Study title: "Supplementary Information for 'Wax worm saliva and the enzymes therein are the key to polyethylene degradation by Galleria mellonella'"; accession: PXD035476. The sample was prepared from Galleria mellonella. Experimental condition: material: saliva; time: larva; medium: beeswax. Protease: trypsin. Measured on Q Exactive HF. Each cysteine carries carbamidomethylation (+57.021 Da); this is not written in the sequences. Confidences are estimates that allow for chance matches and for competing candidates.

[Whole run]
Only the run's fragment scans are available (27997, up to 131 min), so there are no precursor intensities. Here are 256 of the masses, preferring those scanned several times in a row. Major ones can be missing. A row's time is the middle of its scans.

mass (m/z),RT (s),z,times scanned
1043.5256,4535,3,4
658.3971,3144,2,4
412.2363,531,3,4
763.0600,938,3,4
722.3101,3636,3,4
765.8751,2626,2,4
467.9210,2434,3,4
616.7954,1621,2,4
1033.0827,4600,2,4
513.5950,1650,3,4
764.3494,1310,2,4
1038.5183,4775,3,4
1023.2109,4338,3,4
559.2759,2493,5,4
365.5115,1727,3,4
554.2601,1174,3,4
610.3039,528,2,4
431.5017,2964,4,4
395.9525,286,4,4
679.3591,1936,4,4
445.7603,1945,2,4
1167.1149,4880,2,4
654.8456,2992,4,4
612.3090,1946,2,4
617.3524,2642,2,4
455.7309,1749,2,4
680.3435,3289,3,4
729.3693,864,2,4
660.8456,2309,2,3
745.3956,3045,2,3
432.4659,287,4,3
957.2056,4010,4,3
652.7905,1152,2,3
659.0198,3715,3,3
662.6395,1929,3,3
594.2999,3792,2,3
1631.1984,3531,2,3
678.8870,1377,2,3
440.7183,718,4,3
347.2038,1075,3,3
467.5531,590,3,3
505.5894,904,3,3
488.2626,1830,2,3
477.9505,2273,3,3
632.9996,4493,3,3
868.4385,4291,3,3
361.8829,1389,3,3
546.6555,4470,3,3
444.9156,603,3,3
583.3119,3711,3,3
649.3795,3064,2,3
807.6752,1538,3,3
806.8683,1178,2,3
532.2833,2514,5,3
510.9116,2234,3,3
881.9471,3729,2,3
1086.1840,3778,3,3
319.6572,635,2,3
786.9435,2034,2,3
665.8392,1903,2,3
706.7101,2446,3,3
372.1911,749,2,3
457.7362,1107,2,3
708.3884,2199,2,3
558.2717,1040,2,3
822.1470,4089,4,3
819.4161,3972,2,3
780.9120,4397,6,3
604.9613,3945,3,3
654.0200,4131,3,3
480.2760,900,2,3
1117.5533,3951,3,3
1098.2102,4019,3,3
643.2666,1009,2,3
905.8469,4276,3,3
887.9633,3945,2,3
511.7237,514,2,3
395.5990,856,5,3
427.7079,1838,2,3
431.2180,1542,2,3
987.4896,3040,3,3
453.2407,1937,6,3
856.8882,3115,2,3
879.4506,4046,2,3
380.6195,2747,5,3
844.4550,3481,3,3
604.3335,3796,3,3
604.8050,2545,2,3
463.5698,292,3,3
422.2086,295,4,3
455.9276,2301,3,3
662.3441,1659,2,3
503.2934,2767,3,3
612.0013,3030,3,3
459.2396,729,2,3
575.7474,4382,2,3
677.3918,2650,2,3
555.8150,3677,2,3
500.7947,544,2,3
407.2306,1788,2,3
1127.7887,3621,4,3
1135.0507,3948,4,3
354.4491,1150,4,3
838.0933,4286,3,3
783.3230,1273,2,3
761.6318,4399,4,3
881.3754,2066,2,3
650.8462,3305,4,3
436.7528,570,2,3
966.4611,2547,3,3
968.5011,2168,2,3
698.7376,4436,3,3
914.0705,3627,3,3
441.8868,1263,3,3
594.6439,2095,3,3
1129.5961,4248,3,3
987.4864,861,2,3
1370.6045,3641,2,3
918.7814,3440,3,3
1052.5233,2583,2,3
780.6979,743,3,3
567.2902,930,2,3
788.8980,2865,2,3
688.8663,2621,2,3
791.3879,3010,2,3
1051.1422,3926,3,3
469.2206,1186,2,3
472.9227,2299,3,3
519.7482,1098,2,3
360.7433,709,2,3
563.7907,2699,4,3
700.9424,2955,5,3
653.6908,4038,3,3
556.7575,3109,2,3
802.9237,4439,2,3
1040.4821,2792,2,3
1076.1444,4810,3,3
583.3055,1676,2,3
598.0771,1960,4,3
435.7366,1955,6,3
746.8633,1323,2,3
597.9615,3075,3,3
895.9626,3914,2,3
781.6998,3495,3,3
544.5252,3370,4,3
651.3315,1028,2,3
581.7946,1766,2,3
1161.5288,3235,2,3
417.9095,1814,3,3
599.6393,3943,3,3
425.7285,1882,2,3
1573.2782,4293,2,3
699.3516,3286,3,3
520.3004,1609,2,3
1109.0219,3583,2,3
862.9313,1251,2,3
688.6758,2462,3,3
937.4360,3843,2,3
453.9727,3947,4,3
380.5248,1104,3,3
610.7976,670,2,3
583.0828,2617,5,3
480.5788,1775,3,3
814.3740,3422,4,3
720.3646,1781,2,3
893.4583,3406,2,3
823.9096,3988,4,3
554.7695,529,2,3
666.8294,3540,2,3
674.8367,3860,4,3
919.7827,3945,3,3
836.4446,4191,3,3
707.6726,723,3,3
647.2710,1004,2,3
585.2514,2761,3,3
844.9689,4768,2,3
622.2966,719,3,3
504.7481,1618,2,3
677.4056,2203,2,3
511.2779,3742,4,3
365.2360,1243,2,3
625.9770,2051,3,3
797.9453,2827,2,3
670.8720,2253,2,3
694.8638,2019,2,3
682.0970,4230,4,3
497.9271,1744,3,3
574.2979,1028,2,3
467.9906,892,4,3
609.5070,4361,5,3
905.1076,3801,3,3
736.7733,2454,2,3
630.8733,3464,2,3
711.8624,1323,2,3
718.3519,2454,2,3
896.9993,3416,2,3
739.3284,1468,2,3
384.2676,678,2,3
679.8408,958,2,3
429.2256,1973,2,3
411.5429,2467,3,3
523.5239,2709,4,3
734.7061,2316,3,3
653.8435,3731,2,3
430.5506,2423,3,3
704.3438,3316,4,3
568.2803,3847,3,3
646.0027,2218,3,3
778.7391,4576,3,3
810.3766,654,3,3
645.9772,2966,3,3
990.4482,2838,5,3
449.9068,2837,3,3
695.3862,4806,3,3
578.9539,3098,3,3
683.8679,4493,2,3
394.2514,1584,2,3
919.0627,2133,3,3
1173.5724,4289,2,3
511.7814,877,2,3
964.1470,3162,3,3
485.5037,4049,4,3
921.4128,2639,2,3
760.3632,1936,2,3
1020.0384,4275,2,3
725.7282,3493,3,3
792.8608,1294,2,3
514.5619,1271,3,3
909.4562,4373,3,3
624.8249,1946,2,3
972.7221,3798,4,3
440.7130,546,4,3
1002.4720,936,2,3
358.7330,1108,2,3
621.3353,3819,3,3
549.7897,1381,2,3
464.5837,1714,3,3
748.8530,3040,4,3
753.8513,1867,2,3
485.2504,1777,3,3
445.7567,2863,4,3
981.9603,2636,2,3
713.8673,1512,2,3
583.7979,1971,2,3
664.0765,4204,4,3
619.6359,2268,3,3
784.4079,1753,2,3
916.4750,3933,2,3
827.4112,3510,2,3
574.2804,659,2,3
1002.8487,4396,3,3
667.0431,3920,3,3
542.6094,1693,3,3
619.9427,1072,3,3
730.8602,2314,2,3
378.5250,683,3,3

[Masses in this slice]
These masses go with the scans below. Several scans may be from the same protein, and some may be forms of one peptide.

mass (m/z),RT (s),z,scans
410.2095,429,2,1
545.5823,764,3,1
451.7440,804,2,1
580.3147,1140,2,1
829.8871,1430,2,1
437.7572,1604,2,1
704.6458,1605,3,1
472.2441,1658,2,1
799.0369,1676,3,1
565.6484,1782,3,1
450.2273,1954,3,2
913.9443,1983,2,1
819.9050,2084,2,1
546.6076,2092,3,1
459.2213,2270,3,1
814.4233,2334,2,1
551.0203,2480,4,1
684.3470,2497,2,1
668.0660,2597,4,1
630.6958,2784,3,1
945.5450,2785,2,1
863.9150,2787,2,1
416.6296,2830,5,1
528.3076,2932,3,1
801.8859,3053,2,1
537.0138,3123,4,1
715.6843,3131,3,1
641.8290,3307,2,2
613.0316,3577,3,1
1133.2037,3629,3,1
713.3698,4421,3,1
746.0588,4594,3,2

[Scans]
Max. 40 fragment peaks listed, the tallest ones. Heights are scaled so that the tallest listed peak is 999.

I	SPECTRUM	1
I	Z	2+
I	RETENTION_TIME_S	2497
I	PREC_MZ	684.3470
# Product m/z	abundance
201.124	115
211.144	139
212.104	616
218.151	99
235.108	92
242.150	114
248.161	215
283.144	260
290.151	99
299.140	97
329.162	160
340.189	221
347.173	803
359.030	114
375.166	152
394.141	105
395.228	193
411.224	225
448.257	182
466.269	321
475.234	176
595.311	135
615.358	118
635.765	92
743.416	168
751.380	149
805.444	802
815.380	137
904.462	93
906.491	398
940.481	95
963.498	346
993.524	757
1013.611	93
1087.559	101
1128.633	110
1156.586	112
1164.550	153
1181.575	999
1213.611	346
Call: GPGYSTPLEAFTK, probability 99%
Source protein: Methanethiol oxidase (LOC113513939, A0A6J3C9T9)
Peak annotations: 248.161 [y(2)] | 395.228 [y(3)] | 466.269 [y(4)] | 595.311 [y(5)] | 805.444 [y(7)] | 906.491 [y(8)] | 993.524 [y(9)] | 1156.586 [y(10)] | 1213.611 [y(11)] | 212.104 [b(3)] | 375.166 [b(4)] | 448.257 [y(4)-H2O] | 347.173 [a(4)] | 211.144 [internal-PL] | 340.189 [internal-PLE] | 411.224 [internal-PLEA]

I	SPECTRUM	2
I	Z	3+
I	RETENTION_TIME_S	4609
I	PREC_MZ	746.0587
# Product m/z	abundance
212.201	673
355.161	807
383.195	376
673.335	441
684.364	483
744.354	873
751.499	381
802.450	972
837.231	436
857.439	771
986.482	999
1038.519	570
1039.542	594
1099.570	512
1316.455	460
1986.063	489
Call: ISAQVGGAPAADVLELASYFEK, probability 90%
Source protein: N-acetylneuraminate lyase (LOC113519674, A0A6J1X3S6)
Peak annotations: 744.354 [y(6)] | 857.439 [y(7)] | 986.482 [y(8)] | 1099.570 [y(9)] | 684.364 [b(8)] | 1038.519 [b(12)] | 383.195 [b(4)-NH3] | 355.161 [internal-PAAD]

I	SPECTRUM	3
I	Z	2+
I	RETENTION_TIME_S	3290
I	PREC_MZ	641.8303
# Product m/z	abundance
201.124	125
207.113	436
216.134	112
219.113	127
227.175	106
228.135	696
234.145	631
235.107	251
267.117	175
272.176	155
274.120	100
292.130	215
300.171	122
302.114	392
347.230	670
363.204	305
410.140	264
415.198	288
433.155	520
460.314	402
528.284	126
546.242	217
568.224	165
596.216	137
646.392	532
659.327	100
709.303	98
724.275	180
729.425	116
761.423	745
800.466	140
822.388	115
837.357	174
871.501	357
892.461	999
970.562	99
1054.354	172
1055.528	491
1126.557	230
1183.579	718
Call: VGAYMDWILSK, probability 99%
Source protein: CLIP domain-containing serine protease (LOC113519642, A0A6J1WWN6)
Peak annotations: 234.145 [y(2)] | 347.230 [y(3)] | 460.314 [y(4)] | 646.392 [y(5)] | 761.423 [y(6)] | 892.461 [y(7)] | 1055.528 [y(8)] | 1126.557 [y(9)] | 1183.579 [y(10)] | 228.135 [b(3)] | 216.134 [y(2)-H2O] | 201.124 [internal-LS] | 207.113 [internal-AY-CO] | 227.175 [internal-IL] | 235.107 [internal-AY] | 272.176 [internal-WI-CO] | 274.120 [internal-DW-CO] | 292.130 [internal-GAY] | 300.171 [internal-WI] | 302.114 [internal-DW] | 410.140 [internal-YMD] | 415.198 [internal-DWI] | 433.155 [internal-MDW] | 528.284 [internal-DWIL] | 546.242 [internal-MDWI] | 596.216 [internal-YMDW]

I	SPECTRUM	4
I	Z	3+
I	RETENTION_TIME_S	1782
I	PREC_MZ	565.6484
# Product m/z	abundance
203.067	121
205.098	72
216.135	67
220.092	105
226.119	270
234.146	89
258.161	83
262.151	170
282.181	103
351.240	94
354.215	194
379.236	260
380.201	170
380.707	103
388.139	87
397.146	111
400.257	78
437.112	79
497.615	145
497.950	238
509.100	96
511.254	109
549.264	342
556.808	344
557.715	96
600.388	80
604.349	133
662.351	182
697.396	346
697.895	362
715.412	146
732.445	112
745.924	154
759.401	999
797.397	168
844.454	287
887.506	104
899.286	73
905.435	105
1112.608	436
Call: FGPPALPQKPISAESR, probability 99%
Source protein: N-acetylneuraminate lyase (LOC113519674, A0A6J1X3S6)
Peak annotations: 262.151 [y(2)] | 549.264 [y(5)] | 662.351 [y(6)] | 759.401 [y(7)] | 380.201 [y(7)++] | 1112.608 [y(10)] | 556.808 [y(10)++] | 697.396 [y(13)++] | 745.924 [y(14)++] | 497.615 [y(14)+++] | 205.098 [b(2)] | 604.349 [y(11)-H2O++] | 226.119 [internal-PQ] | 282.181 [internal-PAL] | 354.215 [internal-PQK] | 379.236 [internal-PPAL] | 497.950 [y(14)+++ 13C] | 697.895 [y(13)++ 13C]

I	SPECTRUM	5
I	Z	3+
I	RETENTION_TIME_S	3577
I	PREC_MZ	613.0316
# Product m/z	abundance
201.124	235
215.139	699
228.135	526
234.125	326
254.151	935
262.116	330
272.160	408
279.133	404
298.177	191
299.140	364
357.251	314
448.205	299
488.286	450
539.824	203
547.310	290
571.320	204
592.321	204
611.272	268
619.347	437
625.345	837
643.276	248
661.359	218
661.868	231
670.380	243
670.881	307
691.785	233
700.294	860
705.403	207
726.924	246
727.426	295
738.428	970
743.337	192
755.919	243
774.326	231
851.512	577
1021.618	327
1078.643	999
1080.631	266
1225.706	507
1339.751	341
Call: LTGIINFGGLILHNNLK, probability 99%
Source protein: Methanethiol oxidase (LOC113513939, A0A6J3C9T9)
Peak annotations: 488.286 [y(4)] | 625.345 [y(5)] | 738.428 [y(6)] | 851.512 [y(7)] | 1021.618 [y(9)] | 1078.643 [y(10)] | 539.824 [y(10)++] | 1225.706 [y(11)] | 1339.751 [y(12)] | 670.380 [y(12)++] | 726.924 [y(13)++] | 215.139 [b(2)] | 272.160 [b(3)] | 661.868 [y(12)-NH3++] | 254.151 [b(3)-H2O] | 228.135 [internal-IN] | 670.881 [y(12)++ 13C] | 727.426 [y(13)++ 13C]

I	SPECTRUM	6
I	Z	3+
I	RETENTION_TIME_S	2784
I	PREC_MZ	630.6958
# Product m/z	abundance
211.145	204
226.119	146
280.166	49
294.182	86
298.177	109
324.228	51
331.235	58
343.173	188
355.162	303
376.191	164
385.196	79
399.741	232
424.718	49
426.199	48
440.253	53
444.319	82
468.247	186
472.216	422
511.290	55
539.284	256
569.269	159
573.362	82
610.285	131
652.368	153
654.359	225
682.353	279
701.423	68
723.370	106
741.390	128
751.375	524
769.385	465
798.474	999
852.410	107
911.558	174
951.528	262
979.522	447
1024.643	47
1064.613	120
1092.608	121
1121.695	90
Call: RADEPISPLLPQEIAIK, probability 99%
Source protein: LOW QUALITY PROTEIN: uncharacterized protein LOC113512453 (LOC113512453, A0ABM3MXV7)
Peak annotations: 331.235 [y(3)] | 444.319 [y(4)] | 573.362 [y(5)] | 701.423 [y(6)] | 798.474 [y(7)] | 399.741 [y(7)++] | 911.558 [y(8)] | 1024.643 [y(9)] | 1121.695 [y(10)] | 343.173 [b(3)] | 472.216 [b(4)] | 569.269 [b(5)] | 682.353 [b(6)] | 769.385 [b(7)] | 385.196 [b(7)++] | 979.522 [b(9)] | 1092.608 [b(10)] | 751.375 [b(7)-H2O] | 376.191 [b(7)-H2O++] | 424.718 [b(8)-H2O++] | 654.359 [a(6)] | 741.390 [a(7)] | 951.528 [a(9)] | 1064.613 [a(10)] | 211.145 [internal-PI] | 226.119 [internal-PQ] | 280.166 [internal-PIS-H2O] | 298.177 [internal-PIS] | 324.228 [internal-PLL] | 355.162 [internal-PQE] | 468.247 [internal-LPQE] | 539.284 [internal-PQEIA] | 652.368 [internal-PQEIAI]

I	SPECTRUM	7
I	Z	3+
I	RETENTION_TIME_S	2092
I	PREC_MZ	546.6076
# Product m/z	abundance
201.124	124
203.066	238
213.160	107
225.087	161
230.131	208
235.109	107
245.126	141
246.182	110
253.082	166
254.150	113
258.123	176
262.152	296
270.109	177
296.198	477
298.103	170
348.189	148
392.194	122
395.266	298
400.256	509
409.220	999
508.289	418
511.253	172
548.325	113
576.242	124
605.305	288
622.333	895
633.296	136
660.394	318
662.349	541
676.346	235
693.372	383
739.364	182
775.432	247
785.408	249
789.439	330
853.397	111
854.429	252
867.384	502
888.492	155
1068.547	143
Call: VPVVSTSDCANVFSR, probability 99%
Source protein: CLIP domain-containing serine protease (LOC113519642, A0A6J1WWN6)
Peak annotations: 262.152 [y(2)] | 409.220 [y(3)] | 508.289 [y(4)] | 622.333 [y(5)] | 693.372 [y(6)] | 853.397 [y(7)] | 296.198 [b(3)] | 395.266 [b(4)] | 785.408 [b(8)] | 245.126 [y(2)-NH3] | 392.194 [y(3)-NH3] | 605.305 [y(5)-NH3] | 676.346 [y(6)-NH3] | 203.066 [internal-SD] | 235.109 [internal-FS]

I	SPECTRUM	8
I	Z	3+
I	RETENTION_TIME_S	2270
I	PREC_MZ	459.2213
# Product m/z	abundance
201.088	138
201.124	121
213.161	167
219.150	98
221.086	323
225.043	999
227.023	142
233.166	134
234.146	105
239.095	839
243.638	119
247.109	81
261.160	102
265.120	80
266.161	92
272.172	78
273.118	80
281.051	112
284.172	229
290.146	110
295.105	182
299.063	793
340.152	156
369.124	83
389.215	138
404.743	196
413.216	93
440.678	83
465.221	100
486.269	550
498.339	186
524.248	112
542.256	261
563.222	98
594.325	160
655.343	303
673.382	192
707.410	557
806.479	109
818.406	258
Call: EDLAEYLEEHK, probability 99%
Source protein: Heat shock protein 83 (HSP90, A0A3G1T1C6)
Peak annotations: 284.172 [y(2)] | 413.216 [y(3)] | 542.256 [y(4)] | 655.343 [y(5)] | 818.406 [y(6)] | 266.161 [y(2)-H2O] | 524.248 [y(4)-H2O] | 465.221 [y(7)-H2O++] | 340.152 [b(3)-H2O]

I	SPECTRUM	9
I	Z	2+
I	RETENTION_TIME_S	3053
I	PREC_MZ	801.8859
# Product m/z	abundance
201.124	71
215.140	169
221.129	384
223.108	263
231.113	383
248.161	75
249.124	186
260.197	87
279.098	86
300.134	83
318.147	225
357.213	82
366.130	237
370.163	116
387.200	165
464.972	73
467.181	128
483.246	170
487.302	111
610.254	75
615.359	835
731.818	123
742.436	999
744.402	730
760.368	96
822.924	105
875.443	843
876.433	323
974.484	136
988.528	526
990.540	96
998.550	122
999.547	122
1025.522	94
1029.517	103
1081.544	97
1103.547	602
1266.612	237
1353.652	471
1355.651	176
Call: FTSYDLMEGAQALR as its M+1 isotope, probability 99%
Source protein: N-acetylneuraminate lyase (LOC113519674, A0A6J1X3S6)
Peak annotations: 487.302 [y(4)] | 615.359 [y(6)] | 744.402 [y(7)] | 875.443 [y(8)] | 988.528 [y(9)] | 1103.547 [y(10)] | 1266.612 [y(11)] | 1353.652 [y(12)] | 249.124 [b(2)] | 231.113 [b(2)-H2O] | 318.147 [b(3)-H2O] | 221.129 [a(2)] | 279.098 [internal-YD] | 366.130 [internal-SYD] | 467.181 [internal-TSYD]

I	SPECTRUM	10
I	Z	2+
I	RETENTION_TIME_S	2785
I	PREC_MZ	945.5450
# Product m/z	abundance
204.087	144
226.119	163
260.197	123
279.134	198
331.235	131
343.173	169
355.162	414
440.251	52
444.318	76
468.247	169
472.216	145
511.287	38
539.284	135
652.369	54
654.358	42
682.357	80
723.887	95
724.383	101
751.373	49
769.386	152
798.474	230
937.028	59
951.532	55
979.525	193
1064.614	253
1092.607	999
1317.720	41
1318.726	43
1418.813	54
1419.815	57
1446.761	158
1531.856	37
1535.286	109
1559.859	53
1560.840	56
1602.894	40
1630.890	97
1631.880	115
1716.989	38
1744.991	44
The same neutral mass as scan 6, at another charge and at about the same time. The peaks in common include scan 6's b(4), b(6), b(7), b(9), b(10), y(3), y(4) and y(7).
Call: RADEPISPLLPQEIAIK, probability 99%
Source protein: LOW QUALITY PROTEIN: uncharacterized protein LOC113512453 (LOC113512453, A0ABM3MXV7)
Peak annotations: 260.197 [y(2)] | 331.235 [y(3)] | 444.318 [y(4)] | 798.474 [y(7)] | 343.173 [b(3)] | 472.216 [b(4)] | 682.357 [b(6)] | 769.386 [b(7)] | 979.525 [b(9)] | 1092.607 [b(10)] | 1317.720 [b(12)] | 1446.761 [b(13)] | 723.887 [b(13)++] | 1559.859 [b(14)] | 1630.890 [b(15)] | 751.373 [b(7)-H2O] | 654.358 [a(6)] | 951.532 [a(9)] | 1064.614 [a(10)] | 1531.856 [a(14)] | 1602.894 [a(15)] | 937.028 [p-NH3++] | 226.119 [internal-PQ] | 355.162 [internal-PQE] | 468.247 [internal-LPQE] | 539.284 [internal-PQEIA] | 652.369 [internal-PQEIAI] | 724.383 [b(13)++ 13C] | 1318.726 [b(12) 13C] | 1631.880 [b(15) 13C]

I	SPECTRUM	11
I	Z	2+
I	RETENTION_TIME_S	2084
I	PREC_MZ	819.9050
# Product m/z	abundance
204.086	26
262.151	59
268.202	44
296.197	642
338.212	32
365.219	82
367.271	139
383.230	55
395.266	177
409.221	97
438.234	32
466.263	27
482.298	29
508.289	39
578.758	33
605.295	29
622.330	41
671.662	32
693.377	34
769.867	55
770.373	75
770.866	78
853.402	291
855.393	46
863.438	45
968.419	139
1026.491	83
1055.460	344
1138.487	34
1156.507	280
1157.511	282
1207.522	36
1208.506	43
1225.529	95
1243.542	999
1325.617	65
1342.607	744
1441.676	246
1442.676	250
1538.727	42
Call: VPVVSTSDCANVFSR as its M+1 isotope, probability 99%
Source protein: CLIP domain-containing serine protease (LOC113519642, A0A6J1WWN6)
Peak annotations: 262.151 [y(2)] | 409.221 [y(3)] | 508.289 [y(4)] | 622.330 [y(5)] | 853.402 [y(7)] | 968.419 [y(8)] | 1055.460 [y(9)] | 1156.507 [y(10)] | 578.758 [y(10)++] | 1243.542 [y(11)] | 1342.607 [y(12)] | 1441.676 [y(13)] | 1538.727 [y(14)] | 769.867 [y(14)++] | 296.197 [b(3)] | 395.266 [b(4)] | 482.298 [b(5)] | 1138.487 [y(10)-H2O] | 1225.529 [y(11)-H2O] | 268.202 [a(3)] | 367.271 [a(4)] | 383.230 [internal-PVVS] | 770.373 [y(14)++ 13C] | 1157.511 [y(10) 13C] | 1442.676 [y(13) 13C]

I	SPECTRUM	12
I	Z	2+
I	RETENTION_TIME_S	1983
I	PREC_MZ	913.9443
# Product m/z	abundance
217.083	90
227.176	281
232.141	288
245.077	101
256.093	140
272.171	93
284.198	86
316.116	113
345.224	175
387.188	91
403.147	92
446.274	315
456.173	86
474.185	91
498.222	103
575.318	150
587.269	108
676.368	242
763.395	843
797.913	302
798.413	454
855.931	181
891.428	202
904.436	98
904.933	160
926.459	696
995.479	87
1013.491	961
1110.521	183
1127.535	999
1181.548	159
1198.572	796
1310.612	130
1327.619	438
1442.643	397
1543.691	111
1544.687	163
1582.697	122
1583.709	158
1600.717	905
Call: LIGTDEANSYSTETIGR, probability 99%
Source protein: LOW QUALITY PROTEIN: uncharacterized protein LOC113512453 (LOC113512453, A0ABM3MXV7)
Peak annotations: 232.141 [y(2)] | 345.224 [y(3)] | 446.274 [y(4)] | 575.318 [y(5)] | 676.368 [y(6)] | 763.395 [y(7)] | 926.459 [y(8)] | 1013.491 [y(9)] | 1127.535 [y(10)] | 1198.572 [y(11)] | 1327.619 [y(12)] | 1442.643 [y(13)] | 1543.691 [y(14)] | 1600.717 [y(15)] | 227.176 [b(2)] | 284.198 [b(3)] | 995.479 [y(9)-H2O] | 1181.548 [y(11)-NH3] | 1582.697 [y(15)-H2O] | 904.933 [p-H2O++] | 217.083 [internal-TD] | 245.077 [internal-DE] | 316.116 [internal-DEA] | 387.188 [internal-IGTD] | 403.147 [internal-GTDE] | 1544.687 [y(14) 13C] | 1583.709 [y(15)-H2O 13C]

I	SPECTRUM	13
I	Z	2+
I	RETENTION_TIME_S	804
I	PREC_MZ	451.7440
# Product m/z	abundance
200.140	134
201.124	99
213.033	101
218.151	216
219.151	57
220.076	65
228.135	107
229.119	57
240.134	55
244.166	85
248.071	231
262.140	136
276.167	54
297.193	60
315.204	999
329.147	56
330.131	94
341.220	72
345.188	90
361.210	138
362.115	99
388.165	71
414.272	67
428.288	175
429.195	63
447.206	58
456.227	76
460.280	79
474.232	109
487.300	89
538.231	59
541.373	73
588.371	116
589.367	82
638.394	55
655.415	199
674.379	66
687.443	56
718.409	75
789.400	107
Call: SCNLLPAK, probability 99%
Source protein: LOW QUALITY PROTEIN: uncharacterized protein LOC113512453 (LOC113512453, A0ABM3MXV7)
Peak annotations: 218.151 [y(2)] | 315.204 [y(3)] | 428.288 [y(4)] | 541.373 [y(5)] | 655.415 [y(6)] | 248.071 [b(2)] | 362.115 [b(3)] | 200.140 [y(2)-H2O] | 201.124 [y(2)-NH3] | 297.193 [y(3)-H2O] | 638.394 [y(6)-NH3] | 220.076 [a(2)] | 228.135 [internal-NL] | 341.220 [internal-NLL] | 388.165 [internal-CNL]

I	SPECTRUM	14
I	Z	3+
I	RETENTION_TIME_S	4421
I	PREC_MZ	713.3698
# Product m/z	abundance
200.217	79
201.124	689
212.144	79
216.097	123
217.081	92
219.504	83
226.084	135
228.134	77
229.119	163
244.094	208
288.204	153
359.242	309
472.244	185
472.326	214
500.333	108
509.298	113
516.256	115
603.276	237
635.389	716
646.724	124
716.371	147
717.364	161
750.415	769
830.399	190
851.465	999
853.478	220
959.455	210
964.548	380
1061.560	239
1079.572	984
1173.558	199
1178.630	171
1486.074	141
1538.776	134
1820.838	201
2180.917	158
Call: DIKDMINEVDLTDYLAIR as its M+1 isotope, probability 99%
Source protein: LOW QUALITY PROTEIN: uncharacterized protein LOC113512453 (LOC113512453, A0ABM3MXV7)
Peak annotations: 288.204 [y(2)] | 359.242 [y(3)] | 472.326 [y(4)] | 635.389 [y(5)] | 750.415 [y(6)] | 851.465 [y(7)] | 964.548 [y(8)] | 1079.572 [y(9)] | 1178.630 [y(10)] | 229.119 [b(2)] | 472.244 [b(4)] | 603.276 [b(5)] | 716.371 [b(6)] | 830.399 [b(7)] | 959.455 [b(8)] | 1173.558 [b(10)] | 1061.560 [y(9)-H2O] | 201.124 [a(2)] | 216.097 [internal-NE-CO] | 217.081 [internal-TD] | 226.084 [internal-NE-H2O] | 228.134 [internal-IN] | 244.094 [internal-NE]

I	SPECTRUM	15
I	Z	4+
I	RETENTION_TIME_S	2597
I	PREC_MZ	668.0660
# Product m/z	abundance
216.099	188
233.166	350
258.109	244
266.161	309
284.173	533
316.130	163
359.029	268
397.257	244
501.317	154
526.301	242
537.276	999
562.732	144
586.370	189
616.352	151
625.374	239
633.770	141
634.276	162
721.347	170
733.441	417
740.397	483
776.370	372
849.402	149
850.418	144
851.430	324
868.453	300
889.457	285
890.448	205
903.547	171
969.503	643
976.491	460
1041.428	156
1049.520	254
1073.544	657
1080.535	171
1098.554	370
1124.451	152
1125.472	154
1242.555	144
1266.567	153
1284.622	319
Call: AADCGAVGHCIATVWETQDVEIHK as its M+2 isotope, probability 90%
Source protein: LOW QUALITY PROTEIN: uncharacterized protein LOC113512453 (LOC113512453, A0ABM3MXV7)
Peak annotations: 284.173 [y(2)] | 397.257 [y(3)] | 526.301 [y(4)] | 625.374 [y(5)] | 740.397 [y(6)] | 868.453 [y(7)] | 969.503 [y(8)] | 1098.554 [y(9)] | 1284.622 [y(10)] | 258.109 [b(3)] | 266.161 [y(2)-H2O] | 851.430 [y(7)-NH3] | 1080.535 [y(9)-H2O] | 633.770 [b(13)-H2O++] | 634.276 [b(13)-H2O++ 13C]

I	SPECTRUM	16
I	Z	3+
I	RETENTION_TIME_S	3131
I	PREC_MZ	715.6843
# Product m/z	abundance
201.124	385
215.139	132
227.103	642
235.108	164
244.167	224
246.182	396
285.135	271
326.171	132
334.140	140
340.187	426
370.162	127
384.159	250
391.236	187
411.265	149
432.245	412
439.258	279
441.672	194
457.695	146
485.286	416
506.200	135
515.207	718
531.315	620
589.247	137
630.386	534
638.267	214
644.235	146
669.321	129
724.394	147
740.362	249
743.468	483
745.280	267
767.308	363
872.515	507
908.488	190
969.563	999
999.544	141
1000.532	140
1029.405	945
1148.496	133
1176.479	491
Call: FHTHDEFDFPELVVGEVK, probability 99%
Source protein: LOW QUALITY PROTEIN: uncharacterized protein LOC113512453 (LOC113512453, A0ABM3MXV7)
Peak annotations: 246.182 [y(2)] | 432.245 [y(4)] | 531.315 [y(5)] | 630.386 [y(6)] | 743.468 [y(7)] | 872.515 [y(8)] | 969.563 [y(9)] | 485.286 [y(9)++] | 285.135 [b(2)] | 638.267 [b(5)] | 767.308 [b(6)] | 384.159 [b(6)++] | 457.695 [b(7)++] | 1029.405 [b(8)] | 515.207 [b(8)++] | 1176.479 [b(9)] | 506.200 [b(8)-H2O++] | 227.103 [internal-PE] | 340.187 [internal-PEL] | 439.258 [internal-PELV]

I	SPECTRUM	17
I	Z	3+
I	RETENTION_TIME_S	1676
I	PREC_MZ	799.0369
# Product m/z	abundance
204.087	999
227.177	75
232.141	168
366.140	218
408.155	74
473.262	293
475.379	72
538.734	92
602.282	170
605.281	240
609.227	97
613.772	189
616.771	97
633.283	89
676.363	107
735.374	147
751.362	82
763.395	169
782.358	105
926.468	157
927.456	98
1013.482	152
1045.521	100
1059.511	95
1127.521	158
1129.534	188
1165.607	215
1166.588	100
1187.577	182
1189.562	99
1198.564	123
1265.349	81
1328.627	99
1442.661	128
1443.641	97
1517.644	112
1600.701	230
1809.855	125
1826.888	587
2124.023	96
Call: LIGTDEANSYSTETIGR with O-linked sugar of composition HexNAc2Hex1 (+568.212 Da); the site is not settled, probability 90%
Source protein: LOW QUALITY PROTEIN: uncharacterized protein LOC113512453 (LOC113512453, A0ABM3MXV7)
Peak annotations: 232.141 [y(2)] | 676.363 [y(6)] | 763.395 [y(7)] | 926.468 [y(8)] | 1013.482 [y(9)] | 1127.521 [y(10)] | 1198.564 [y(11)] | 1442.661 [y(13)] | 1600.701 [y(15)] | 227.177 [b(2)] | 204.087 [oxonium HexNAc] | 366.140 [oxonium HexHexNAc] | 1826.888 [Y0]

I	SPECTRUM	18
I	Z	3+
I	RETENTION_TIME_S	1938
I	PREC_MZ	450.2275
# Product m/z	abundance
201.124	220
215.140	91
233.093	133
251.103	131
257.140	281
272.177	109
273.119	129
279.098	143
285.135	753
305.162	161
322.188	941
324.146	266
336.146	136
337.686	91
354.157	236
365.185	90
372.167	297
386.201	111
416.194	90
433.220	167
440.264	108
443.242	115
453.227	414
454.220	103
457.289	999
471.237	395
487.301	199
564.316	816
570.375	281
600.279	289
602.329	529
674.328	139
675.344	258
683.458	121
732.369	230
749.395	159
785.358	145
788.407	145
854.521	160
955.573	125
Call: HFSVEGQLEFR, probability 99%
Source protein: Heat shock protein 83 (HSP90, A0A3G1T1C6)
Peak annotations: 322.188 [y(2)] | 564.316 [y(4)] | 749.395 [y(6)] | 285.135 [b(2)] | 372.167 [b(3)] | 471.237 [b(4)] | 600.279 [b(5)] | 785.358 [b(7)] | 305.162 [y(2)-NH3] | 433.220 [y(3)-H2O] | 675.344 [y(5)-NH3] | 337.686 [y(5)-H2O++] | 732.369 [y(6)-NH3] | 354.157 [b(3)-H2O] | 453.227 [b(4)-H2O] | 257.140 [a(2)] | 443.242 [a(4)]

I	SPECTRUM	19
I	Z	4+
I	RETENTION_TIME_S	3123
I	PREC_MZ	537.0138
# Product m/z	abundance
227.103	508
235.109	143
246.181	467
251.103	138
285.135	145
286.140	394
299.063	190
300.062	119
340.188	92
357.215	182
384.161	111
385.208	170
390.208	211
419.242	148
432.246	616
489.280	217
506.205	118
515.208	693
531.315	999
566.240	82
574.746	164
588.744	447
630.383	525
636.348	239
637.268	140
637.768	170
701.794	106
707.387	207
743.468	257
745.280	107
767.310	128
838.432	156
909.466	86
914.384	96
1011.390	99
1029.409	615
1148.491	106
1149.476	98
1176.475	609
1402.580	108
The same neutral mass as scan 16, at another charge and at about the same time. Shared peaks include that scan's b(8), b(8)++, b(9), y(2), y(4), y(5), y(6) and y(7).
Call: FHTHDEFDFPELVVGEVK, probability 99%
Source protein: LOW QUALITY PROTEIN: uncharacterized protein LOC113512453 (LOC113512453, A0ABM3MXV7)
Peak annotations: 246.181 [y(2)] | 432.246 [y(4)] | 531.315 [y(5)] | 630.383 [y(6)] | 743.468 [y(7)] | 285.135 [b(2)] | 767.310 [b(6)] | 384.161 [b(6)++] | 914.384 [b(7)] | 1029.409 [b(8)] | 515.208 [b(8)++] | 1176.475 [b(9)] | 588.744 [b(9)++] | 637.268 [b(10)++] | 1402.580 [b(11)] | 701.794 [b(11)++] | 357.215 [y(3)-H2O] | 1011.390 [b(8)-H2O] | 506.205 [b(8)-H2O++] | 227.103 [internal-PE] | 286.140 [internal-VGE] | 340.188 [internal-PEL] | 385.208 [internal-VVGE] | 637.768 [b(10)++ 13C]

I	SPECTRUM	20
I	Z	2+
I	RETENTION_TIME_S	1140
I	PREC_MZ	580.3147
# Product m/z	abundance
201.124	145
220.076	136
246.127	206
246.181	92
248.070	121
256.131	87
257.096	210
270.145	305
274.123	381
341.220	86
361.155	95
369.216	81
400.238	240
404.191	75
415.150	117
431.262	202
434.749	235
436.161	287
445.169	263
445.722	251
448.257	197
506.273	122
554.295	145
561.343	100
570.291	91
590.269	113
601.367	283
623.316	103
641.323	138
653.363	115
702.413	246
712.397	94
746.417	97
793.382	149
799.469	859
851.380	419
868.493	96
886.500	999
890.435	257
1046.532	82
Call: LCSPTGINAVK, probability 99%
Source protein: LOW QUALITY PROTEIN: uncharacterized protein LOC113512453 (LOC113512453, A0ABM3MXV7)
Peak annotations: 246.181 [y(2)] | 431.262 [y(4)] | 601.367 [y(6)] | 702.413 [y(7)] | 799.469 [y(8)] | 400.238 [y(8)++] | 886.500 [y(9)] | 1046.532 [y(10)] | 274.123 [b(2)] | 361.155 [b(3)] | 868.493 [y(9)-H2O] | 434.749 [y(9)-H2O++] | 246.127 [a(2)] | 220.076 [internal-CS-CO] | 248.070 [internal-CS] | 256.131 [internal-PTG] | 369.216 [internal-PTGI] | 554.295 [internal-PTGINA]

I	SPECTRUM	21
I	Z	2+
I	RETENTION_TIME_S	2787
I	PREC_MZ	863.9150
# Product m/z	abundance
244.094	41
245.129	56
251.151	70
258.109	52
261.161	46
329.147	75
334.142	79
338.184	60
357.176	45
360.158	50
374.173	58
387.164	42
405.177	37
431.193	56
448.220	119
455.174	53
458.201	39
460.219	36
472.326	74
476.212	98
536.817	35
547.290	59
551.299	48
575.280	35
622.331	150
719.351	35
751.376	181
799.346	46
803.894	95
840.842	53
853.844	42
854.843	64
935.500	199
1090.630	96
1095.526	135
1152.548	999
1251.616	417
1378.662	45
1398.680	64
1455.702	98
Call: AAEGFVGCALEANVYR, probability 99%
Source protein: Methanethiol oxidase (LOC113513939, A0A6J3C9T9)
Peak annotations: 338.184 [y(2)] | 551.299 [y(4)] | 622.331 [y(5)] | 751.376 [y(6)] | 935.500 [y(8)] | 1095.526 [y(9)] | 1152.548 [y(10)] | 1251.616 [y(11)] | 1398.680 [y(12)] | 1455.702 [y(13)] | 329.147 [b(4)] | 476.212 [b(5)] | 575.280 [b(6)] | 719.351 [y(13)-H2O++] | 458.201 [b(5)-H2O] | 448.220 [a(5)] | 547.290 [a(6)] | 258.109 [internal-AEG] | 334.142 [internal-EGF] | 405.177 [internal-AEGF]

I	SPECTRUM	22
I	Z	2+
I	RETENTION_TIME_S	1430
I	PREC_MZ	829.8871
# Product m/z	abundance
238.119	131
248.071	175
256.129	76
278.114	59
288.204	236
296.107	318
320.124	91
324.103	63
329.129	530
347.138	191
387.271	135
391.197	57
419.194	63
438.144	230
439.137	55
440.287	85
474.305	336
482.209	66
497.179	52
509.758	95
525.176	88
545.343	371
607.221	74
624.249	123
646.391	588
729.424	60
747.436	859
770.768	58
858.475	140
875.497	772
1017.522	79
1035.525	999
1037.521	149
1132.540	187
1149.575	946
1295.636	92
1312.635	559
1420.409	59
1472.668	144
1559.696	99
Call: VSCYNCQTTASVLR, probability 99%
Source protein: LOW QUALITY PROTEIN: uncharacterized protein LOC113512453 (LOC113512453, A0ABM3MXV7)
Peak annotations: 288.204 [y(2)] | 387.271 [y(3)] | 474.305 [y(4)] | 545.343 [y(5)] | 646.391 [y(6)] | 747.436 [y(7)] | 875.497 [y(8)] | 1035.525 [y(9)] | 1149.575 [y(10)] | 1312.635 [y(11)] | 1472.668 [y(12)] | 1559.696 [y(13)] | 347.138 [b(3)] | 624.249 [b(5)] | 729.424 [y(7)-H2O] | 858.475 [y(8)-NH3] | 1017.522 [y(9)-H2O] | 509.758 [y(9)-NH3++] | 1132.540 [y(10)-NH3] | 329.129 [b(3)-H2O] | 607.221 [b(5)-NH3] | 248.071 [internal-SC] | 278.114 [internal-YN] | 296.107 [internal-CY-CO] | 324.103 [internal-CY] | 438.144 [internal-CYN] | 525.176 [internal-SCYN]

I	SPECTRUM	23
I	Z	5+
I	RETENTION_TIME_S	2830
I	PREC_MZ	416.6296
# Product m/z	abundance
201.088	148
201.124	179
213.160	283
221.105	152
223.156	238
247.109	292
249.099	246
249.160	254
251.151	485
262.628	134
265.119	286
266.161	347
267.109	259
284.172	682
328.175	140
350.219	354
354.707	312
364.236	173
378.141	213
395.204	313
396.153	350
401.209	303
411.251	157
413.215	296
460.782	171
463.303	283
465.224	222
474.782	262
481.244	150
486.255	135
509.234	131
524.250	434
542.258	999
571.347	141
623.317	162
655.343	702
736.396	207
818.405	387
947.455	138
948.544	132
Against scan 8, the neutral mass is about 703.47 Da heavier. Recurring here: that scan's y(2), y(3), y(4), y(5) and y(6).
Call: IVLHIKEDLAEYLEEHK, probability 99%
Source protein: Heat shock protein 83 (HSP90, A0A3G1T1C6)
Peak annotations: 284.172 [y(2)] | 413.215 [y(3)] | 542.258 [y(4)] | 655.343 [y(5)] | 328.175 [y(5)++] | 818.405 [y(6)] | 947.455 [y(7)] | 213.160 [b(2)] | 463.303 [b(4)] | 948.544 [b(8)] | 474.782 [b(8)++] | 266.161 [y(2)-H2O] | 395.204 [y(3)-H2O] | 524.250 [y(4)-H2O] | 262.628 [y(4)-H2O++] | 465.224 [y(7)-H2O++] | 201.088 [internal-AE] | 223.156 [internal-LH-CO] | 249.099 [internal-EH-H2O] | 251.151 [internal-LH] | 267.109 [internal-EH] | 350.219 [internal-VLH] | 364.236 [internal-LHI] | 378.141 [internal-EEH-H2O] | 396.153 [internal-EEH] | 486.255 [internal-IKED] | 509.234 [internal-LEEH]

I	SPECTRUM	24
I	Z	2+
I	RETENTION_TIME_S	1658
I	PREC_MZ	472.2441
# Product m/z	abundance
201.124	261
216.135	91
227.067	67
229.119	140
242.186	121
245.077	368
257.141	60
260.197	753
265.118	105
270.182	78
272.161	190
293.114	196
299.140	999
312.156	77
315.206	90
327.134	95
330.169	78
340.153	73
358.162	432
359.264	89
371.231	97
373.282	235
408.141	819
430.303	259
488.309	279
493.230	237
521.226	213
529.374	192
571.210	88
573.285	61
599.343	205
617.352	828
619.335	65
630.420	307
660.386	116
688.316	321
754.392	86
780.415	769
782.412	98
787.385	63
Call: YYEDILK, probability 90%
Source protein: LOW QUALITY PROTEIN: uncharacterized protein LOC113512453 (LOC113512453, A0ABM3MXV7)
Peak annotations: 260.197 [y(2)] | 373.282 [y(3)] | 488.309 [y(4)] | 617.352 [y(5)] | 780.415 [y(6)] | 327.134 [b(2)] | 571.210 [b(4)] | 242.186 [y(2)-H2O] | 599.343 [y(5)-H2O] | 299.140 [a(2)] | 201.124 [internal-DI-CO] | 227.067 [internal-ED-H2O] | 229.119 [internal-DI] | 245.077 [internal-ED] | 265.118 [internal-YE-CO] | 293.114 [internal-YE] | 340.153 [internal-EDI-H2O] | 358.162 [internal-EDI] | 408.141 [internal-YED] | 521.226 [internal-YEDI]
Likely also present: SKVEEDVTVAVLK (3+), giving 216.135 [b(2)] | 315.206 [b(3)] | 359.264 [y(3)] | 430.303 [y(4)] | 529.374 [y(5)] | 573.285 [b(5)] | 630.420 [y(6)] | 688.316 [b(6)] | 787.385 [b(7)]

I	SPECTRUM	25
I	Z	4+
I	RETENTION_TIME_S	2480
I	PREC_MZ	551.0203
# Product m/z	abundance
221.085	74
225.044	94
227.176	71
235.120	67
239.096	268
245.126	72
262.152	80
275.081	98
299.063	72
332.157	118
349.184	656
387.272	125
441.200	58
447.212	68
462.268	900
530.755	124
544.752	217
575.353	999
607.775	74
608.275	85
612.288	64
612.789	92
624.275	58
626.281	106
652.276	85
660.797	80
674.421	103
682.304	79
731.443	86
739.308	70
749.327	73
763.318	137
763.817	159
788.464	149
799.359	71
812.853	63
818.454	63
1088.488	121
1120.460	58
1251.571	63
Call: YDKPHGWGFYCGGVLISSR as its M+2 isotope, probability 99%
Source protein: CLIP domain-containing serine protease (LOC113519642, A0A6J1WWN6)
Peak annotations: 262.152 [y(2)] | 349.184 [y(3)] | 462.268 [y(4)] | 575.353 [y(5)] | 674.421 [y(6)] | 731.443 [y(7)] | 788.464 [y(8)] | 1088.488 [b(9)] | 544.752 [b(9)++] | 1251.571 [b(10)] | 626.281 [b(10)++] | 763.318 [b(13)++] | 812.853 [b(14)++] | 245.126 [y(2)-NH3] | 332.157 [y(3)-NH3] | 624.275 [b(5)-NH3] | 227.176 [internal-LI] | 235.120 [internal-PH] | 275.081 [internal-CGG] | 763.817 [b(13)++ 13C]

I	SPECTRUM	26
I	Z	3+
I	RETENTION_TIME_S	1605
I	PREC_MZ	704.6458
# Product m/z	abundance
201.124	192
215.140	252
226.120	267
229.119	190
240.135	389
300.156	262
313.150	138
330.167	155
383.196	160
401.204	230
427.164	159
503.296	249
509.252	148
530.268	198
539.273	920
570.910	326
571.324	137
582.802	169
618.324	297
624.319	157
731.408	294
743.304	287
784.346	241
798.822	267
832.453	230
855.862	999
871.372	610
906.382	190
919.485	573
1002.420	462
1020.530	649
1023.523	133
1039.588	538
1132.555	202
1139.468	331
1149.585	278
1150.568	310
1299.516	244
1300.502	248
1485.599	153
Call: ADLTPQSVCHMSGQCTYR as its M+1 isotope, probability 90%
Source protein: LOW QUALITY PROTEIN: uncharacterized protein LOC113512453 (LOC113512453, A0ABM3MXV7)
Peak annotations: 784.346 [y(6)] | 871.372 [y(7)] | 1002.420 [y(8)] | 1139.468 [y(9)] | 1299.516 [y(10)] | 1485.599 [y(12)] | 743.304 [y(12)++] | 855.862 [y(14)++] | 906.382 [y(15)++] | 300.156 [b(3)] | 401.204 [b(4)] | 798.822 [y(13)-NH3++] | 383.196 [b(4)-H2O] | 313.150 [internal-PQS] | 330.167 [internal-DLT]

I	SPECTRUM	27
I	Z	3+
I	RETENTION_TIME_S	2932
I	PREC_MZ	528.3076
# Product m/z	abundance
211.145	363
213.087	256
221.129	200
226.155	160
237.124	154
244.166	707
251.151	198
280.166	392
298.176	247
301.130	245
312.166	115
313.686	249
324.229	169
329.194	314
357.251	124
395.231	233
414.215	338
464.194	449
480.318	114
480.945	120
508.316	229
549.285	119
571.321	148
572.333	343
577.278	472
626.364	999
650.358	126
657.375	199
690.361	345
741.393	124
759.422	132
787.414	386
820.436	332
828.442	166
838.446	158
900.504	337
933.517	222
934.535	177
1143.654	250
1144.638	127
Call: AAPSLPILYYHIPK, probability 90%
Source protein: N-acetylneuraminate lyase (LOC113519674, A0A6J1X3S6)
Peak annotations: 244.166 [y(2)] | 357.251 [y(3)] | 657.375 [y(5)] | 329.194 [y(5)++] | 820.436 [y(6)] | 933.517 [y(7)] | 1143.654 [y(9)] | 572.333 [y(9)++] | 480.945 [y(12)+++] | 226.155 [y(2)-H2O] | 280.166 [internal-PSL-H2O] | 298.176 [internal-PSL] | 324.229 [internal-LPI] | 395.231 [internal-PSLP] | 414.215 [internal-YHI] | 464.194 [internal-YYH] | 508.316 [internal-PSLPI] | 577.278 [internal-LYYH] | 650.358 [internal-PILYY] | 787.414 [internal-PILYYH]

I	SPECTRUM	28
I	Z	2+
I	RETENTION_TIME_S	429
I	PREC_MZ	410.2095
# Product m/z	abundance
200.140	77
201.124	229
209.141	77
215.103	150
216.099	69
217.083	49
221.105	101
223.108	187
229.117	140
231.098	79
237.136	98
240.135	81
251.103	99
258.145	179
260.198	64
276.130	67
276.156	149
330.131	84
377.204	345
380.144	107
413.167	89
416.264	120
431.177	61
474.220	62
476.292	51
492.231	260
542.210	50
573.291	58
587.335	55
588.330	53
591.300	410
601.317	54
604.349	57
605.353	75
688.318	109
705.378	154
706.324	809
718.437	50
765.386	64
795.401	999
Call: IDVDTEK, probability 95%
Source protein: Methanethiol oxidase (LOC113513939, A0A6J3C9T9)
Peak annotations: 276.156 [y(2)] | 377.204 [y(3)] | 492.231 [y(4)] | 591.300 [y(5)] | 706.324 [y(6)] | 229.117 [b(2)] | 258.145 [y(2)-H2O] | 474.220 [y(4)-H2O] | 573.291 [y(5)-H2O] | 688.318 [y(6)-H2O] | 201.124 [a(2)] | 215.103 [internal-DV] | 217.083 [internal-DT] | 231.098 [internal-TE] | 330.131 [internal-DVD] | 431.177 [internal-DVDT]

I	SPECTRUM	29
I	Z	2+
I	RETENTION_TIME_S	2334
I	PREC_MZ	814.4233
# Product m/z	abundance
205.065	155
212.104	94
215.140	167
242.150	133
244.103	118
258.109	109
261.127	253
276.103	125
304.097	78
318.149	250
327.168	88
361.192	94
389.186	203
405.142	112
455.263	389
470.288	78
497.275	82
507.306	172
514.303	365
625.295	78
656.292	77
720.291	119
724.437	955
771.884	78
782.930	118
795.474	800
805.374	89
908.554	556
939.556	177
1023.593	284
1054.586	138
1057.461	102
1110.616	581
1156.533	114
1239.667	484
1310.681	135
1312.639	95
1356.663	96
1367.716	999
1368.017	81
Call: IM[+15.9949]GAESDIAPLPIER, probability 99%
Source protein: LOW QUALITY PROTEIN: uncharacterized protein LOC113512453 (LOC113512453, A0ABM3MXV7)
Peak annotations: 514.303 [y(4)] | 724.437 [y(6)] | 795.474 [y(7)] | 908.554 [y(8)] | 1023.593 [y(9)] | 1110.616 [y(10)] | 1239.667 [y(11)] | 1310.681 [y(12)] | 1367.716 [y(13)] | 261.127 [b(2)] | 318.149 [b(3)] | 389.186 [b(4)] | 720.291 [b(7)] | 497.275 [y(4)-NH3] | 656.292 [b(7)-CH4SO] | 361.192 [a(4)] | 205.065 [internal-M[+15.9949]G] | 258.109 [internal-GAE] | 276.103 [internal-M[+15.9949]GA] | 405.142 [internal-M[+15.9949]GAE]

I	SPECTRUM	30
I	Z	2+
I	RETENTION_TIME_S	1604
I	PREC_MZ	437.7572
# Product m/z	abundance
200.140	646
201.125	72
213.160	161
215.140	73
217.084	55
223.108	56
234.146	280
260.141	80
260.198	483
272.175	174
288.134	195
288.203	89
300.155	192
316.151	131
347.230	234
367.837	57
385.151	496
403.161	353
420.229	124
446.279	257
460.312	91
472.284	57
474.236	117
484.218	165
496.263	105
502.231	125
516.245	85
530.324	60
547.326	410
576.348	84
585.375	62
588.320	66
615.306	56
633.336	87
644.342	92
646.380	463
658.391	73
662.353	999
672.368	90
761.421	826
Call: IVDTWIK, probability 95%
Source protein: N-acetylneuraminate lyase (LOC113519674, A0A6J1X3S6)
Peak annotations: 260.198 [y(2)] | 446.279 [y(3)] | 547.326 [y(4)] | 662.353 [y(5)] | 761.421 [y(6)] | 213.160 [b(2)] | 644.342 [y(5)-H2O] | 316.151 [internal-VDT] | 385.151 [internal-DTW-H2O] | 403.161 [internal-DTW] | 502.231 [internal-VDTW] | 516.245 [internal-DTWI]

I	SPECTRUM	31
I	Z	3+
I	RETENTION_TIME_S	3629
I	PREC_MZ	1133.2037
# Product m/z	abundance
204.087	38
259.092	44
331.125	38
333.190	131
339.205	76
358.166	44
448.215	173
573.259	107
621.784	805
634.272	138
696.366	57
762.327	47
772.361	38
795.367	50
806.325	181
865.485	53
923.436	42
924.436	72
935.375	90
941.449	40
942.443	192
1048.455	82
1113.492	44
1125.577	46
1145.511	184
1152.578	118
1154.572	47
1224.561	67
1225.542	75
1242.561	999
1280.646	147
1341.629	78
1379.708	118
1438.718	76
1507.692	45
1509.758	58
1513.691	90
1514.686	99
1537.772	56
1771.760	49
Call: LGLGIDEDEPIQVEESSAGDVPPLEGDADDASR as its M+2 isotope, probability 90%
Source protein: Heat shock protein 83 (HSP90, A0A3G1T1C6)
Peak annotations: 333.190 [y(3)] | 448.215 [y(4)] | 806.325 [y(8)] | 935.375 [y(9)] | 1048.455 [y(10)] | 1145.511 [y(11)] | 573.259 [y(11)++] | 1242.561 [y(12)] | 621.784 [y(12)++] | 1341.629 [y(13)] | 1513.691 [y(15)] | 942.443 [b(9)] | 1152.578 [b(11)] | 1280.646 [b(12)] | 1379.708 [b(13)] | 1224.561 [y(12)-H2O] | 1225.542 [y(12)-NH3] | 1113.492 [y(22)-H2O++] | 924.436 [b(9)-H2O] | 259.092 [internal-EE] | 331.125 [internal-SAGD] | 339.205 [internal-PIQ] | 1514.686 [y(15) 13C]

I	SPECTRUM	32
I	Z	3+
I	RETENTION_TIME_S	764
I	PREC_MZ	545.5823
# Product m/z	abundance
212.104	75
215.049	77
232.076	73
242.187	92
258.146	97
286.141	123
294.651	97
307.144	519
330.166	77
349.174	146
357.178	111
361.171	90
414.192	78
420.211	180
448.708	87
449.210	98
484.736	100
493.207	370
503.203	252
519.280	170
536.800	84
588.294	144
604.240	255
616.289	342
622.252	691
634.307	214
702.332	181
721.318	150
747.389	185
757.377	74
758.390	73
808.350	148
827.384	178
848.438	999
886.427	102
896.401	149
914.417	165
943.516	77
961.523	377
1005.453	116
Call: ACDRLPNSVEGECK, probability 99%
Source protein: LOW QUALITY PROTEIN: uncharacterized protein LOC113512453 (LOC113512453, A0ABM3MXV7)
Peak annotations: 307.144 [y(2)] | 493.207 [y(4)] | 622.252 [y(5)] | 721.318 [y(6)] | 808.350 [y(7)] | 702.332 [y(12)++] | 232.076 [b(2)] | 503.203 [b(4)] | 616.289 [b(5)] | 357.178 [b(6)++] | 827.384 [b(7)] | 414.192 [b(7)++] | 914.417 [b(8)] | 604.240 [y(5)-H2O] | 896.401 [b(8)-H2O] | 448.708 [b(8)-H2O++] | 588.294 [a(5)] | 886.427 [a(8)] | 212.104 [internal-PN] | 286.141 [internal-VEG] | 449.210 [b(8)-H2O++ 13C]

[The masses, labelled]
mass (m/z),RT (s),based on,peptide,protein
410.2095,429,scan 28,IDVDTEK,Methanethiol oxidase (A0A6J3C9T9)
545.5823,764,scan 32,ACDRLPNSVEGECK,LOW QUALITY PROTEIN: uncharacterized protein LOC113512453 (A0ABM3MXV7)
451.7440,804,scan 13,SCNLLPAK,LOW QUALITY PROTEIN: uncharacterized protein LOC113512453 (A0ABM3MXV7)
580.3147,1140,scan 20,LCSPTGINAVK,LOW QUALITY PROTEIN: uncharacterized protein LOC113512453 (A0ABM3MXV7)
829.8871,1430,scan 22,VSCYNCQTTASVLR,LOW QUALITY PROTEIN: uncharacterized protein LOC113512453 (A0ABM3MXV7)
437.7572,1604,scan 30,IVDTWIK,N-acetylneuraminate lyase (A0A6J1X3S6)
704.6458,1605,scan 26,ADLTPQSVCHMSGQCTYR as its M+1 isotope,LOW QUALITY PROTEIN: uncharacterized protein LOC113512453 (A0ABM3MXV7)
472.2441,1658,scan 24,YYEDILK,LOW QUALITY PROTEIN: uncharacterized protein LOC113512453 (A0ABM3MXV7)
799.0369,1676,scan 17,LIGTDEANSYSTETIGR with O-linked sugar of composition HexNAc2Hex1 (+568.212 Da); the site is not settled,LOW QUALITY PROTEIN: uncharacterized protein LOC113512453 (A0ABM3MXV7)
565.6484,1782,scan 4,FGPPALPQKPISAESR,N-acetylneuraminate lyase (A0A6J1X3S6)
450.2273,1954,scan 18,HFSVEGQLEFR,HSP90
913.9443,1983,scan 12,LIGTDEANSYSTETIGR,LOW QUALITY PROTEIN: uncharacterized protein LOC113512453 (A0ABM3MXV7)
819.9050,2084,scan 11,VPVVSTSDCANVFSR as its M+1 isotope,CLIP domain-containing serine protease (A0A6J1WWN6)
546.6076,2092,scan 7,VPVVSTSDCANVFSR,CLIP domain-containing serine protease (A0A6J1WWN6)
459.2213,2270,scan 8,EDLAEYLEEHK,HSP90
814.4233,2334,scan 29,IM[+15.9949]GAESDIAPLPIER,LOW QUALITY PROTEIN: uncharacterized protein LOC113512453 (A0ABM3MXV7)
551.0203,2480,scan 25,YDKPHGWGFYCGGVLISSR as its M+2 isotope,CLIP domain-containing serine protease (A0A6J1WWN6)
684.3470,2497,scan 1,GPGYSTPLEAFTK,Methanethiol oxidase (A0A6J3C9T9)
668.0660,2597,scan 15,AADCGAVGHCIATVWETQDVEIHK as its M+2 isotope,LOW QUALITY PROTEIN: uncharacterized protein LOC113512453 (A0ABM3MXV7)
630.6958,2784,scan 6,RADEPISPLLPQEIAIK,LOW QUALITY PROTEIN: uncharacterized protein LOC113512453 (A0ABM3MXV7)
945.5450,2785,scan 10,RADEPISPLLPQEIAIK,LOW QUALITY PROTEIN: uncharacterized protein LOC113512453 (A0ABM3MXV7)
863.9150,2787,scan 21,AAEGFVGCALEANVYR,Methanethiol oxidase (A0A6J3C9T9)
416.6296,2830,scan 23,IVLHIKEDLAEYLEEHK,HSP90
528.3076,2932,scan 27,AAPSLPILYYHIPK,N-acetylneuraminate lyase (A0A6J1X3S6)
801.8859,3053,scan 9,FTSYDLMEGAQALR as its M+1 isotope,N-acetylneuraminate lyase (A0A6J1X3S6)
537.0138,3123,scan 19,FHTHDEFDFPELVVGEVK,LOW QUALITY PROTEIN: uncharacterized protein LOC113512453 (A0ABM3MXV7)
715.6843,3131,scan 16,FHTHDEFDFPELVVGEVK,LOW QUALITY PROTEIN: uncharacterized protein LOC113512453 (A0ABM3MXV7)
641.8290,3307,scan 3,VGAYMDWILSK,CLIP domain-containing serine protease (A0A6J1WWN6)
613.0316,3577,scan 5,LTGIINFGGLILHNNLK,Methanethiol oxidase (A0A6J3C9T9)
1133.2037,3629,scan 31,LGLGIDEDEPIQVEESSAGDVPPLEGDADDASR as its M+2 isotope,HSP90
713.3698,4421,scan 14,DIKDMINEVDLTDYLAIR as its M+1 isotope,LOW QUALITY PROTEIN: uncharacterized protein LOC113512453 (A0ABM3MXV7)
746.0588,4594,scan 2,ISAQVGGAPAADVLELASYFEK,N-acetylneuraminate lyase (A0A6J1X3S6)

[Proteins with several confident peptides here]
- Scans 1, 5, 21 and 28: 4 peptides of Methanethiol oxidase (LOC113513939, A0A6J3C9T9). These scans cover residues 6-18, 257-272, 342-358 and 423-429 of its 472 residues.
- Scans 2, 4, 9, 27 and 30: 5 peptides of N-acetylneuraminate lyase (LOC113519674, A0A6J1X3S6). These scans cover residues 64-70, 79-100, 132-145, 172-185 and 275-290 of its 304 residues.
- Scans 3, 7, 11 and 25: 3 peptides of CLIP domain-containing serine protease (LOC113519642, A0A6J1WWN6). These scans cover residues 131-149, 290-304 and 368-378 of its 381 residues.
- Scans 6, 10, 12, 13, 14, 15, 16, 17, 19, 20, 22, 24, 26, 29 and 32: 12 peptides of LOW QUALITY PROTEIN: uncharacterized protein LOC113512453 (LOC113512453, A0ABM3MXV7). These scans cover residues 44-67, 83-100, 317-330, 366-372, 376-411, 493-509, 513-529, 540-554, 594-607, 819-829 and 865-872 of its 1406 residues.
- Scans 8, 18, 23 and 31: 4 peptides of Heat shock protein 83 (HSP90, A0A3G1T1C6). These scans cover residues 180-196, 313-323 and 679-711 of its 716 residues.